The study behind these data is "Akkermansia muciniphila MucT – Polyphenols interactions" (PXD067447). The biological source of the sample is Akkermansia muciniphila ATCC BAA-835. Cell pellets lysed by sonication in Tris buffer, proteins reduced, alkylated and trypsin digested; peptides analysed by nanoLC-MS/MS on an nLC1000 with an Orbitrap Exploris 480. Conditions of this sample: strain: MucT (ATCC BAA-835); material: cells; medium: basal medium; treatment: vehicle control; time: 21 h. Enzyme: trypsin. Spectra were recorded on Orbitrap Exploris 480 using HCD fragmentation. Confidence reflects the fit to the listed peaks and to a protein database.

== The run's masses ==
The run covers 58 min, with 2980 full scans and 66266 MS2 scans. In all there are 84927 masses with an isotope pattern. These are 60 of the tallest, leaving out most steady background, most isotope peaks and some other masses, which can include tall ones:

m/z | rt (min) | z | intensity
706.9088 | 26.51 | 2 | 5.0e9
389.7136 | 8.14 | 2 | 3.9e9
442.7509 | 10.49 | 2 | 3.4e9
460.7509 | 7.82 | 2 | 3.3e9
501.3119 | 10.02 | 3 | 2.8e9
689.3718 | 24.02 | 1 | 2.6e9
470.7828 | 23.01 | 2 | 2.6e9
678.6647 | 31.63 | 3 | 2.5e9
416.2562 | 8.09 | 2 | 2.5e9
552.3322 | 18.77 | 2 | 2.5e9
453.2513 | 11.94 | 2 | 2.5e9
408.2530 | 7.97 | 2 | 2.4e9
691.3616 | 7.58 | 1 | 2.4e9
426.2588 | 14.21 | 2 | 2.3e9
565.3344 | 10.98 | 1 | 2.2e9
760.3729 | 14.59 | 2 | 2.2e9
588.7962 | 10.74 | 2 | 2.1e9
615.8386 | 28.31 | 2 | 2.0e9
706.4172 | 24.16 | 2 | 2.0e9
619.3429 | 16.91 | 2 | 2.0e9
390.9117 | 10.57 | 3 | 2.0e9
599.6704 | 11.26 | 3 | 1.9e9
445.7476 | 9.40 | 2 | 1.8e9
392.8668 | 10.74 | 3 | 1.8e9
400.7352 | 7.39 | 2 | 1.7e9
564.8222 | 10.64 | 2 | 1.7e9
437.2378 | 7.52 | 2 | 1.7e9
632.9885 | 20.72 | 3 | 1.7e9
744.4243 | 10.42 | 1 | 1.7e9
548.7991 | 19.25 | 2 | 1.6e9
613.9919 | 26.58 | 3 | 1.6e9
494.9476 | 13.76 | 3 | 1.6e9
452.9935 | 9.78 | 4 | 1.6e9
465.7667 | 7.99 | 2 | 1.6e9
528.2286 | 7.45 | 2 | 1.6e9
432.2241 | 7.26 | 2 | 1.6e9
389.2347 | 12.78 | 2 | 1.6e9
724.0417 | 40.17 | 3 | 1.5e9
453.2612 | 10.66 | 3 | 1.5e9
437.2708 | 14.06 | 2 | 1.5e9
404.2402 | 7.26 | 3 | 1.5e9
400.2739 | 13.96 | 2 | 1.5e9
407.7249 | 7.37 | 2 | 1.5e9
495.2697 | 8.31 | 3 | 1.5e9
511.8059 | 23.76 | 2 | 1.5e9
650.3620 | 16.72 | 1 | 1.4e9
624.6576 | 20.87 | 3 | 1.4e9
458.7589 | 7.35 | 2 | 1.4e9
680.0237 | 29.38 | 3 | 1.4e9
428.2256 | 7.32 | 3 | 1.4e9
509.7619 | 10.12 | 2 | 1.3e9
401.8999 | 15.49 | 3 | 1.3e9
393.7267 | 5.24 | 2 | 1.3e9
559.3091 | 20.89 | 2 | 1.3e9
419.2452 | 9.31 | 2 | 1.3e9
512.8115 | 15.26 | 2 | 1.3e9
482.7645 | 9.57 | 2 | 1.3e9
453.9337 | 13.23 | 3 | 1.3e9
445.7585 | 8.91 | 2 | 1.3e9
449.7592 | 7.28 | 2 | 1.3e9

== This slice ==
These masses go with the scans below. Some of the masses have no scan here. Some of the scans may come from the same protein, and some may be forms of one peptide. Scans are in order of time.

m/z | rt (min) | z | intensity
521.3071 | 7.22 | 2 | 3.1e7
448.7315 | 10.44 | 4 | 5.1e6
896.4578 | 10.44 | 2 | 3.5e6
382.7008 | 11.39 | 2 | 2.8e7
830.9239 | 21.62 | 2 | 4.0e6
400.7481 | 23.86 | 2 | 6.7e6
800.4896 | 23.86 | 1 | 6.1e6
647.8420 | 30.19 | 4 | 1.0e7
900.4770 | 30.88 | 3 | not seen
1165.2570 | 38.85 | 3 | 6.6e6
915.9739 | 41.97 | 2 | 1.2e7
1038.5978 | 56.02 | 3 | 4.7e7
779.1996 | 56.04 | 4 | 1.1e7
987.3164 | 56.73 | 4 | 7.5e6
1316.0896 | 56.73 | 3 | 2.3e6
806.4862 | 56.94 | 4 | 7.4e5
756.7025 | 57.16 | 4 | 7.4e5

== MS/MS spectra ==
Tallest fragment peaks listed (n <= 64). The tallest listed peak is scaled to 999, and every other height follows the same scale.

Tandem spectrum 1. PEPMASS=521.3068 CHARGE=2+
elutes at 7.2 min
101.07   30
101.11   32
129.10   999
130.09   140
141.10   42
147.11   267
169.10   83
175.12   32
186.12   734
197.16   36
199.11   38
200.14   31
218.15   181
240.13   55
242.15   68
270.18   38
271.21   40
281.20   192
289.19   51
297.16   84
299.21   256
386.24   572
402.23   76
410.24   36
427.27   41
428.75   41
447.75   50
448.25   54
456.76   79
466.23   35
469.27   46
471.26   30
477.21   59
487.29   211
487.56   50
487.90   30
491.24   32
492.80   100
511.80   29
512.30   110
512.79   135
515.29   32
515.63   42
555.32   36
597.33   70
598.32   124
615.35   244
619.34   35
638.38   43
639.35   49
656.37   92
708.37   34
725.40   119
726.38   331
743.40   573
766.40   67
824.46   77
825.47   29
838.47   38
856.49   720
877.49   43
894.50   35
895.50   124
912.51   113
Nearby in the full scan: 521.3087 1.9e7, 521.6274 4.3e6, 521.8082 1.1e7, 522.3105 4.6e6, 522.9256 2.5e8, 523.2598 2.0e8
Annotation:
- y1, 147.11
- y2, 218.15
- y3, 289.19
- y4, 386.24
- y5, 487.29
- y6, 615.35
- y7, 743.40
- y8, 856.49
- y8^2+, 428.75
- y9^2+, 492.80
- b2, 186.12
- b3, 299.21
- b4, 427.27
- b5, 555.32
- b6, 656.37
- b8, 824.46
- b9, 895.50
- b9^2+, 448.25
- y1-H2O, 129.10
- y1-NH3, 130.09
- y2-H2O, 200.14
- y5-H2O, 469.27
- y6-H2O, 597.33
- y6-NH3, 598.32
- y7-H2O, 725.40
- y7-NH3, 726.38
- y8-H2O, 838.47
- b2-NH3, 169.10
- b3-H2O, 281.20
- b4-NH3, 410.24
- b6-NH3, 639.35
- b9-H2O, 877.49
- a3, 271.21
- parent-H2O^2+, 512.30
- parent-NH3^2+, 512.79
- internal-TP, 199.11
- internal-PAA, 240.13
- internal-IQ, 242.15
- internal-IQQT, 471.26
- imm. Q, 101.07
- imm. K, 101.11
Top candidate: GKIQQTPAAK
Confidence in the match: 99%

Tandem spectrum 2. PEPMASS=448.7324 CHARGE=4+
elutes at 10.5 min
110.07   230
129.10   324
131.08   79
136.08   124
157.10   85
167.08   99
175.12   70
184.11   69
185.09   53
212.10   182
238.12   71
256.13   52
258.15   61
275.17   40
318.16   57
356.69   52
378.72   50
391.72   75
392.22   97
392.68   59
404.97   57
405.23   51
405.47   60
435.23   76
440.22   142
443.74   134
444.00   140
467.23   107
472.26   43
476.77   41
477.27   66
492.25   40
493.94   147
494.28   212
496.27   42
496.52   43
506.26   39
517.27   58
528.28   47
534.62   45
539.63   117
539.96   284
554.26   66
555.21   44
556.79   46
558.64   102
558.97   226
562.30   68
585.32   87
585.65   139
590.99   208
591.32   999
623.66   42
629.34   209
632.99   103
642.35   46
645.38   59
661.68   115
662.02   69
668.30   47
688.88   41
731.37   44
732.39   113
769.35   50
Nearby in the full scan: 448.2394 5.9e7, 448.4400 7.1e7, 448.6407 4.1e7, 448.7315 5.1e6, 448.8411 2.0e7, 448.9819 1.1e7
Annotation:
- y2, 275.17
- y6^2+, 356.69
- y9^2+, 506.26
- y10^2+, 556.79
- b4, 517.27
- y1-H2O, 129.10
- y2-NH3, 258.15
- imm. H, 110.07
- imm. Y, 136.08
Top candidate: PKYQYTALDHKGDQK
Confidence in the match: 90%

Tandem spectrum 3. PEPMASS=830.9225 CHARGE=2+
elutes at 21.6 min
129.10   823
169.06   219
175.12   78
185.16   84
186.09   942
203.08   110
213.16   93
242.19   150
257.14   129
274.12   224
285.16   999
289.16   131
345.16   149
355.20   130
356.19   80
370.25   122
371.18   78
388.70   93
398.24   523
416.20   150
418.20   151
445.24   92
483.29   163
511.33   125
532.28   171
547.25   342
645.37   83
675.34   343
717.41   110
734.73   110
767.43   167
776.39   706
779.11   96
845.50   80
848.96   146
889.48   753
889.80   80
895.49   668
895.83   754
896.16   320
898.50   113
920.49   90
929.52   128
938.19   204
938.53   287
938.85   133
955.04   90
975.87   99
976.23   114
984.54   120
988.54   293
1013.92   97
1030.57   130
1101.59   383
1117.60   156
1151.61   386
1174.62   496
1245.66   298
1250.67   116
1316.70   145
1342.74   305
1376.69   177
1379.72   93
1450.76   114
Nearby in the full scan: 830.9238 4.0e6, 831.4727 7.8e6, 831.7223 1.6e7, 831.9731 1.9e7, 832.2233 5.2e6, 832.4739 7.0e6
Annotation:
- y1, 175.12
- y5, 532.28
- y6, 645.37
- y9, 929.52
- y10, 1030.57
- y11, 1117.60
- y12, 1174.62
- y13, 1245.66
- y14, 1316.70
- b2, 203.08
- b3, 274.12
- b4, 345.16
- b5, 416.20
Top candidate: AMAAAAGSTVNALGTAQR
Confidence in the match: 90%
Probably co-isolated: GQVIIKPGTVKPHKNFKAEVYVLTKEEGGR [z=4] - b2 186.09, y3 289.16, b4 398.24, y4 418.20, b5 511.33, y5 547.25, y6 675.34, y7 776.39, y8 889.48, y9 988.54, y10 1151.61, y11 1250.67, y12 1379.72, y13 1450.76

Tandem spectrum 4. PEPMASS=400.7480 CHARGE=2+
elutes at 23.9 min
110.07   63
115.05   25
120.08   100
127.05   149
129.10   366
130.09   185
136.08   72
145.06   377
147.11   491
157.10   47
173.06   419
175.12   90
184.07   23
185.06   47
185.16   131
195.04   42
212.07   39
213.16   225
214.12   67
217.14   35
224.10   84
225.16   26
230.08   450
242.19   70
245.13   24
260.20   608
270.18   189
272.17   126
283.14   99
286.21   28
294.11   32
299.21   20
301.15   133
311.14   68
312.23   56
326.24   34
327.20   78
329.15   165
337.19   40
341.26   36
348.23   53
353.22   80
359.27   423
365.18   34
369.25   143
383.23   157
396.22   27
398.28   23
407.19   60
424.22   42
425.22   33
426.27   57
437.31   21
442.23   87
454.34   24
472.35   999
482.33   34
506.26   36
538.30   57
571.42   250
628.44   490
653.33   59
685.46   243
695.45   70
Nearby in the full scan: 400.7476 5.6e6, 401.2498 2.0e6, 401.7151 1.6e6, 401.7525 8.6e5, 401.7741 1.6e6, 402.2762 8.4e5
Annotation:
- y1, 147.11
- y2, 260.20
- y3, 359.27
- y4, 472.35
- y5, 571.42
- y5^2+, 286.21
- y6, 628.44
- y7, 685.46
- b2, 173.06
- b3, 230.08
- b4, 329.15
- b5, 442.23
- y1-H2O, 129.10
- y1-NH3, 130.09
- y2-H2O, 242.19
- y3-H2O, 341.26
- y4-H2O, 454.34
- b3-H2O, 212.07
- b4-H2O, 311.14
- b5-H2O, 424.22
- a2, 145.06
- a4, 301.15
- internal-GG, 115.05
- internal-GV, 157.10
- internal-VL-CO, 185.16
- internal-VL, 213.16
- internal-GGV, 214.12
- internal-GVL, 270.18
- internal-VLV, 312.23
- internal-LVL, 326.24
- internal-GGVL, 327.20
- internal-GVLV, 369.25
Top candidate: DGGVLVLK
Confidence in the match: 99%

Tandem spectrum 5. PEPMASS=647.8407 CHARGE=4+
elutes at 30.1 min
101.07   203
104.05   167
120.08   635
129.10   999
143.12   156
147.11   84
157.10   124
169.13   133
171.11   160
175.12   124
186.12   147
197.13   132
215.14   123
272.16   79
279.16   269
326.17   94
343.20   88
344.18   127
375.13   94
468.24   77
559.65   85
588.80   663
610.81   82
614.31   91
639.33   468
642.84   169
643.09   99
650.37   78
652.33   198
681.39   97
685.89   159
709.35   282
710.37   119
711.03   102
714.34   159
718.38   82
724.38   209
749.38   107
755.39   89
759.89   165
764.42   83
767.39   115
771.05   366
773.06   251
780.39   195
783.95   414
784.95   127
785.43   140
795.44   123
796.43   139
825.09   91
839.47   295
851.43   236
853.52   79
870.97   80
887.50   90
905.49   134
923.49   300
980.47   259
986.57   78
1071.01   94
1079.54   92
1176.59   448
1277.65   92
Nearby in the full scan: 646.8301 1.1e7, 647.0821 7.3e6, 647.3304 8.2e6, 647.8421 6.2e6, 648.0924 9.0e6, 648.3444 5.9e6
Annotation:
- y1, 175.12
- y5, 652.33
- y6, 709.35
- y7, 780.39
- y8, 851.43
- y9, 980.47
- y10, 1079.54
- y11, 1176.59
- y11^2+, 588.80
- y12, 1277.65
- y12^2+, 639.33
- y14^2+, 724.38
- y15^2+, 759.89
- b2, 157.10
- b7, 681.39
- b8, 795.44
- b10, 923.49
- b10-H2O, 905.49
- b17-NH3^2+, 796.43
- a2, 129.10
- a3, 186.12
- internal-GI-CO, 143.12
- internal-PV-CO, 169.13
- internal-GI, 171.11
- internal-PV, 197.13
- internal-IT, 215.14
- internal-GIT, 272.16
- internal-PVE, 326.17
- internal-AGIT, 343.20
- internal-PVEAA, 468.24
- imm. F, 120.08
Top candidate: GVGKPLENAGFAGITPVEAAGPGHWR
Confidence in the match: 99%

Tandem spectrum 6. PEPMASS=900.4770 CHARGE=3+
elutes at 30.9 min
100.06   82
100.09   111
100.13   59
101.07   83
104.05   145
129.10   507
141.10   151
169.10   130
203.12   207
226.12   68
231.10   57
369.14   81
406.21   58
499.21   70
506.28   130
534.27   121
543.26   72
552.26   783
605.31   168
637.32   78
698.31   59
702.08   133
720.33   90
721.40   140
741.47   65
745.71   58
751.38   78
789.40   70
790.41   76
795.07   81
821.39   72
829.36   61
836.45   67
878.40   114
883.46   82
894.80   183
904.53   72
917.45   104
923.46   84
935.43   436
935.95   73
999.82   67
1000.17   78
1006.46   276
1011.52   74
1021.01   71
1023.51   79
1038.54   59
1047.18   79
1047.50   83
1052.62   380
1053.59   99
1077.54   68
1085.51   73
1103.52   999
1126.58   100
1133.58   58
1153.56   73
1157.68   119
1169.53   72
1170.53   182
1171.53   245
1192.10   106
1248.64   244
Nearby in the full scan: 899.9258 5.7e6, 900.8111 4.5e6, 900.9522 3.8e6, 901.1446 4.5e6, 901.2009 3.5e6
Annotation: none
Top candidate: unassigned

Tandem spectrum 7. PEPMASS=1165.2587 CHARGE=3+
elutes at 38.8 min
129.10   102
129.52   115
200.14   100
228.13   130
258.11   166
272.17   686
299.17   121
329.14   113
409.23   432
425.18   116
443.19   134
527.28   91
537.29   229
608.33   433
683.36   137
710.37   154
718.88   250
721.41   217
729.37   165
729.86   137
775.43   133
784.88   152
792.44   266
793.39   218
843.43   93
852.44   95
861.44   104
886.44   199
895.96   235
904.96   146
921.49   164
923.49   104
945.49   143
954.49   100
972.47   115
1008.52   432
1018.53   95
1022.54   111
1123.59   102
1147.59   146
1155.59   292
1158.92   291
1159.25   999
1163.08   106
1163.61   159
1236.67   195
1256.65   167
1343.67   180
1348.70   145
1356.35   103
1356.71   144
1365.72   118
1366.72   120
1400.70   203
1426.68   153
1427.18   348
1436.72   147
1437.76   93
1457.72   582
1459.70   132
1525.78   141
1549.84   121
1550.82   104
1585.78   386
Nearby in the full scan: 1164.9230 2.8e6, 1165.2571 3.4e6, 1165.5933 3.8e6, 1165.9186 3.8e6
Annotation:
- y2, 272.17
- y3, 409.23
- y4, 537.29
- y5, 608.33
- y6, 721.41
- y7, 792.44
- y8, 921.49
- y9, 1008.52
- y10, 1155.59
- y11, 1256.65
- y12, 1343.67
- y13, 1400.70
- y14, 1457.72
- y14^2+, 729.37
- y15, 1585.78
- y15^2+, 793.39
- y17^2+, 886.44
- y19^2+, 972.47
- y29^2+, 1525.78
- b2, 258.11
- b3, 329.14
- b4, 443.19
- b9, 1022.54
- b10, 1123.59
- b11, 1236.67
- b12, 1365.72
- b12^2+, 683.36
- b13^2+, 718.88
- b14, 1549.84
- b14^2+, 775.43
- b16^2+, 861.44
- b17^2+, 904.96
- b18^2+, 954.49
- b19^2+, 1018.53
- y15-NH3^2+, 784.88
- b4-H2O, 425.18
- b12-NH3, 1348.70
- b13-NH3^2+, 710.37
- b16-H2O^2+, 852.44
- b17-H2O^2+, 895.96
- b18-H2O^2+, 945.49
- parent-H2O^3+, 1158.92
- parent-NH3^3+, 1159.25
- internal-NL-CO, 200.14
- internal-NL, 228.13
- b12 iso1, 1366.72
Top candidate: QEANPNLRVTIEALGDSVQGGSTFSEALAQHPR picked at isotope +1
Confidence in the match: 99%

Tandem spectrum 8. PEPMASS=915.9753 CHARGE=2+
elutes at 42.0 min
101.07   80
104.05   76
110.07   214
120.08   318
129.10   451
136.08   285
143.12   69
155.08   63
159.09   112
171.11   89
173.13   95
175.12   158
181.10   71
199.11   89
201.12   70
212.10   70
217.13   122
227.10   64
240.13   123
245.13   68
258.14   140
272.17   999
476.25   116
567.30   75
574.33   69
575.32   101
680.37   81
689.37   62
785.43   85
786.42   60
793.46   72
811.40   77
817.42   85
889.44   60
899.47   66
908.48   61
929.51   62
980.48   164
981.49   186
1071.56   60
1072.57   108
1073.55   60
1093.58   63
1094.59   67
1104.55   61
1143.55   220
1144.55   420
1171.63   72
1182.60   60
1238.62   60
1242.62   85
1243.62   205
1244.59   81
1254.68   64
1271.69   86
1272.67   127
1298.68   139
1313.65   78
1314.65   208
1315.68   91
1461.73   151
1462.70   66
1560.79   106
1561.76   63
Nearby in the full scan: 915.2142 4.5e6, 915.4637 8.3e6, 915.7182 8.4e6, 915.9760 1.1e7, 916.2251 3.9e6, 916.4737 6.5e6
Annotation:
- y1, 175.12
- y5, 574.33
- y6, 689.37
- y7, 817.42
- y8, 980.48
- y9, 1143.55
- y10, 1242.62
- y11, 1313.65
- b2, 201.12
- b3, 258.14
- b3-H2O, 240.13
- a2, 173.13
- imm. Q, 101.07
- imm. F, 120.08
- imm. Y, 136.08
- y8 iso1, 981.49
Top candidate: ISGLFAVYYQDATLNR
Confidence in the match: 99%

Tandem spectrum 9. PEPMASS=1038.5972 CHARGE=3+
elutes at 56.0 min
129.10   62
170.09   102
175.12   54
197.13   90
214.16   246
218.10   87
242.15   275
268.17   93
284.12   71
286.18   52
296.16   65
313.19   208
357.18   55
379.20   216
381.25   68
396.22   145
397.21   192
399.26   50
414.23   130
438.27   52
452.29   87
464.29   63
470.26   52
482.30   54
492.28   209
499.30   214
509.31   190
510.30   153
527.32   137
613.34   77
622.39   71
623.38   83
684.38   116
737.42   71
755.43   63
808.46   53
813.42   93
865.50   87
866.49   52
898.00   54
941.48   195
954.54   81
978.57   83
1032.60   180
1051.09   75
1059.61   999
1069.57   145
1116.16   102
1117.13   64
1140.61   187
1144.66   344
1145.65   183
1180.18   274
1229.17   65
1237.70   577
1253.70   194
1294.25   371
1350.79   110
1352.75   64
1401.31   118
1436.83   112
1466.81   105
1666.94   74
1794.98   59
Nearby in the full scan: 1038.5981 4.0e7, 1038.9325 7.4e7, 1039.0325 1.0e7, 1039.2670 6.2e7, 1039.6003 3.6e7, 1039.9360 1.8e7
Annotation:
- y1, 175.12
- y4, 499.30
- y5, 613.34
- y6, 684.38
- y7, 813.42
- y8, 941.48
- y9, 1069.57
- y10, 1140.61
- y11, 1253.70
- y12, 1352.75
- y13, 1466.81
- y15, 1666.94
- y16, 1794.98
- y16^2+, 898.00
- y17^2+, 954.54
- y19^2+, 1059.61
- y20^2+, 1116.16
- y21^2+, 1144.66
- y22^2+, 1180.18
- y23^2+, 1237.70
- y24^2+, 1294.25
- y25^2+, 1350.79
- y26^2+, 1401.31
- y27^2+, 1436.83
- b2, 242.15
- b3, 313.19
- b4, 414.23
- b5, 527.32
- b7, 755.43
- y19-NH3^2+, 1051.09
- y23-NH3^2+, 1229.17
- b3-NH3, 296.16
- b4-H2O, 396.22
- b4-NH3, 397.21
- b5-H2O, 509.31
- b5-NH3, 510.30
- b6-H2O, 622.39
- b6-NH3, 623.38
- b7-H2O, 737.42
- b8-H2O, 808.46
- b10-H2O, 978.57
- a2, 214.16
- parent-H2O^3+, 1032.60
- internal-GLP, 268.17
- internal-LAT, 286.18
- internal-IDAG, 357.18
- internal-GLPL, 381.25
- internal-PLLQ, 452.29
Top candidate: QLATLIDAGLPLLQSLNVLAKQEANPNLR
Confidence in the match: 99%

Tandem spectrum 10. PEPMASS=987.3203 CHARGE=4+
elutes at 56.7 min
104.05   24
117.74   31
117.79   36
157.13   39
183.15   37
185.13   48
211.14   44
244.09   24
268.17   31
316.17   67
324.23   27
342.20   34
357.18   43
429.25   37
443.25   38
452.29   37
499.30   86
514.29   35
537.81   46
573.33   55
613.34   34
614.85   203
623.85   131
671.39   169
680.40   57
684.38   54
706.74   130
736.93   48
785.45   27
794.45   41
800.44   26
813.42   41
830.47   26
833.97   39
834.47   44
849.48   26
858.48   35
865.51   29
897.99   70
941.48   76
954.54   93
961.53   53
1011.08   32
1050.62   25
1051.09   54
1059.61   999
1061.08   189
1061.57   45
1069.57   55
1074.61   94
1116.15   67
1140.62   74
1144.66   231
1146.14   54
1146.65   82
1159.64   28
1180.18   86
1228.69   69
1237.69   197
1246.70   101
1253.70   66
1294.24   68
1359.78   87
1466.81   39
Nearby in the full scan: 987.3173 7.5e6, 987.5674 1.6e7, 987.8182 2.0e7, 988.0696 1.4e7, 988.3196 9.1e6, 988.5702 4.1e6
Against scan 9, this peptide measures about 832.48 Da heavier. The peaks in common include that scan's y16^2+, y17^2+, y19^2+, y20^2+, y21^2+, y22^2+, y23^2+ and y24^2+. Shifted by that mass: scan 9's b2 to 1074.61 (b9 here), b4 to 1246.70 (b11 here), b5 to 1359.78 (b12 here).
Annotation:
- y4, 499.30
- y5, 613.34
- y6, 684.38
- y7, 813.42
- y8, 941.48
- y9, 1069.57
- y10, 1140.62
- y11, 1253.70
- y13, 1466.81
- y15^2+, 833.97
- y16^2+, 897.99
- y17^2+, 954.54
- y18^2+, 1011.08
- y19^2+, 1059.61
- y19^3+, 706.74
- y20^2+, 1116.15
- y21^2+, 1144.66
- y22^2+, 1180.18
- y23^2+, 1237.69
- y24^2+, 1294.24
- b2, 185.13
- b3, 316.17
- b4, 429.25
- b8, 961.53
- b9, 1074.61
- b9^2+, 537.81
- b10^2+, 573.33
- b11, 1246.70
- b11^2+, 623.85
- b12, 1359.78
- b12^2+, 680.40
- b13^2+, 736.93
- b14^2+, 794.45
- b16^2+, 858.48
- y19-NH3^2+, 1051.09
- b11-H2O, 1228.69
- b11-H2O^2+, 614.85
- b12-H2O^2+, 671.39
- b14-H2O^2+, 785.45
- b16-H2O^2+, 849.48
- a2, 157.13
- internal-LP-CO, 183.15
- internal-LP, 211.14
- internal-DAG, 244.09
- internal-GLP, 268.17
- internal-LPL, 324.23
- internal-LID, 342.20
- internal-IDAG, 357.18
- internal-TLID, 443.25
- internal-PLLQ, 452.29
- imm. M, 104.05
- y15^2+ iso1, 834.47
Top candidate: ALMIFTRQLATLIDAGLPLLQSLNVLAKQEANPNLR
Confidence in the match: 99%

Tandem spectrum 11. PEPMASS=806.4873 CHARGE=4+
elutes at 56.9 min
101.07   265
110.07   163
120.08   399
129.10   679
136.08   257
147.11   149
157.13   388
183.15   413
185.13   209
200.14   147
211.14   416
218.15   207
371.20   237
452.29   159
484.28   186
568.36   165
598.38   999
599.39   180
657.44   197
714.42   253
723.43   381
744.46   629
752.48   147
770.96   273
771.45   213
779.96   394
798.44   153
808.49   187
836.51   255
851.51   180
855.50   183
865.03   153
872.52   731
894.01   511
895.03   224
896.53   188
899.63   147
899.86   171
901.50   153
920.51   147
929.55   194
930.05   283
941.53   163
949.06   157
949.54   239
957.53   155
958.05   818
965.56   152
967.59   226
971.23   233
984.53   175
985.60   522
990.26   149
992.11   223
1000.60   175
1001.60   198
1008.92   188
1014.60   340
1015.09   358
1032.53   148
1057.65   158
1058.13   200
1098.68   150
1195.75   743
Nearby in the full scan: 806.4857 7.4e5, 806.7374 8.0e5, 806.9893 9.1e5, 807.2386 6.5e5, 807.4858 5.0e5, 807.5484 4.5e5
Annotation:
- y1, 147.11
- y2, 218.15
- y6, 657.44
- y7, 744.46
- y8, 872.52
- y9, 985.60
- y10, 1098.68
- y11, 1195.75
- y11^2+, 598.38
- b2, 200.14
- b13^2+, 723.43
- b14^2+, 779.96
- b15^2+, 836.51
- b16^2+, 894.01
- b17^2+, 929.55
- b18^2+, 958.05
- b19^2+, 1014.60
- y1-H2O, 129.10
- y8-NH3, 855.50
- y9-H2O, 967.59
- b13-H2O^2+, 714.42
- b14-H2O^2+, 770.96
- b14-NH3^2+, 771.45
- b18-NH3^2+, 949.54
- internal-AL-CO, 157.13
- internal-LP-CO, 183.15
- internal-AL, 185.13
- internal-LP, 211.14
- internal-PLLQ, 452.29
- imm. Q, 101.07
- imm. F, 120.08
- b17^2+ iso1, 930.05
Top candidate: AKALMIFTRQLATLIDAGLPLLQSLNVLAK
Confidence in the match: 90%

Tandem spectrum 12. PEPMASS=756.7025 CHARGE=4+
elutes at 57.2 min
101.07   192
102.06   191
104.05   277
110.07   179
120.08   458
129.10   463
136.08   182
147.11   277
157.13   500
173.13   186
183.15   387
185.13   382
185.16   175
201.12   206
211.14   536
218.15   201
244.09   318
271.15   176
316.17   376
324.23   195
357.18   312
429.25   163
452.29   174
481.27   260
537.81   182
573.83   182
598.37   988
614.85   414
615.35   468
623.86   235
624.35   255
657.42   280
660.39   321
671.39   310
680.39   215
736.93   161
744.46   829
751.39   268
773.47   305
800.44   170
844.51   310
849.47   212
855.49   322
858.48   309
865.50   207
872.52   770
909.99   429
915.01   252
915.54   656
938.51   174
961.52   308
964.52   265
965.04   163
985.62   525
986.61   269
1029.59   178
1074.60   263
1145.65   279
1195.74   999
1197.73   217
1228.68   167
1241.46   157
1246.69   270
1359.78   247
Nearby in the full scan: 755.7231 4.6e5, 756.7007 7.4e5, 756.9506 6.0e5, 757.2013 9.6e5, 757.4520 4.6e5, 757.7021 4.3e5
Compared with scan 11, the neutral mass is about 199.14 Da lighter. The peaks in common include scan 11's y1, y2, y7, y8, y9, y11 and y11^2+. Shifted by that mass, divided by the ion's charge: that scan's b13^2+ to 623.86 (b11^2+ here), b14^2+ to 680.39 (b12^2+ here), b15^2+ to 736.93 (b13^2+ here), b18^2+ to 858.48 (b16^2+ here).
Annotation:
- y1, 147.11
- y2, 218.15
- y6, 657.42
- y7, 744.46
- y8, 872.52
- y9, 985.62
- y11, 1195.74
- y11^2+, 598.37
- b2, 185.13
- b3, 316.17
- b4, 429.25
- b8, 961.52
- b8^2+, 481.27
- b9, 1074.60
- b9^2+, 537.81
- b10, 1145.65
- b11, 1246.69
- b11^2+, 623.86
- b12, 1359.78
- b12^2+, 680.39
- b13^2+, 736.93
- b16^2+, 858.48
- b17^2+, 915.01
- y1-H2O, 129.10
- y2-NH3, 201.12
- y8-NH3, 855.49
- b11-H2O, 1228.68
- b11-H2O^2+, 614.85
- b11-NH3^2+, 615.35
- b12-H2O^2+, 671.39
- b16-H2O^2+, 849.47
- a2, 157.13
- internal-LP-CO, 183.15
- internal-LP, 211.14
- internal-DAG, 244.09
- internal-LPL, 324.23
- internal-IDAG, 357.18
- internal-PLLQ, 452.29
- imm. Q, 101.07
- imm. M, 104.05
- imm. F, 120.08
Top candidate: ALMIFTRQLATLIDAGLPLLQSLNVLAK
Confidence in the match: 99%

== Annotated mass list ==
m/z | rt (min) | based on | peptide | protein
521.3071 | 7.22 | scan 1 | GKIQQTPAAK | Type II secretion system protein (B2ULL7)
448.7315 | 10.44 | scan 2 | PKYQYTALDHKGDQK | Type II secretion system protein (B2ULL7)
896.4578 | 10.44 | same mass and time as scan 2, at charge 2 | PKYQYTALDHKGDQK | Type II secretion system protein (B2ULL7)
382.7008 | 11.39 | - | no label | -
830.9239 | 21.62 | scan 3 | AMAAAAGSTVNALGTAQR | Outer membrane autotransporter barrel domain protein (B2UQY0)
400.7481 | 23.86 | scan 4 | DGGVLVLK | Outer membrane autotransporter barrel domain protein (B2UQY0)
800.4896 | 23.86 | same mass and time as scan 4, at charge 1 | DGGVLVLK | Outer membrane autotransporter barrel domain protein (B2UQY0)
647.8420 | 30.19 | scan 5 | GVGKPLENAGFAGITPVEAAGPGHWR | Aerotolerance regulator N-terminal domain-containing protein (B2URA5)
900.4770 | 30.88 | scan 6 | no label | -
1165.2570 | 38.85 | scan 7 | QEANPNLRVTIEALGDSVQGGSTFSEALAQHPR picked at isotope +1 | Type II secretion system protein (B2ULL7)
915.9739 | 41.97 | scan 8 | ISGLFAVYYQDATLNR | Outer membrane autotransporter barrel domain protein (B2UQY0)
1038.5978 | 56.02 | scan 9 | QLATLIDAGLPLLQSLNVLAKQEANPNLR | Type II secretion system protein (B2ULL7)
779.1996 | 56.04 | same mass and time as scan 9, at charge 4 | QLATLIDAGLPLLQSLNVLAKQEANPNLR | Type II secretion system protein (B2ULL7)
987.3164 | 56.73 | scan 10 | ALMIFTRQLATLIDAGLPLLQSLNVLAKQEANPNLR | Type II secretion system protein (B2ULL7)
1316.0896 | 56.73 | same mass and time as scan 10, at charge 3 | ALMIFTRQLATLIDAGLPLLQSLNVLAKQEANPNLR | Type II secretion system protein (B2ULL7)
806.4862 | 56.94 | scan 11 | AKALMIFTRQLATLIDAGLPLLQSLNVLAK | Type II secretion system protein (B2ULL7)
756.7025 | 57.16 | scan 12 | ALMIFTRQLATLIDAGLPLLQSLNVLAK | Type II secretion system protein (B2ULL7)

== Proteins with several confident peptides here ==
- Scans 1, 2, 7, 9, 10, 11 and 12: 7 peptides of Type II secretion system protein (Amuc_1584, B2ULL7). These scans cover residues 2-16, 48-57 and 76-138 of its 422 residues.
- Scans 3, 4 and 8: 3 peptides of Outer membrane autotransporter barrel domain protein (Amuc_1039, B2UQY0). These scans cover residues 1325-1332, 1454-1469 and 1537-1554 of its 1865 residues.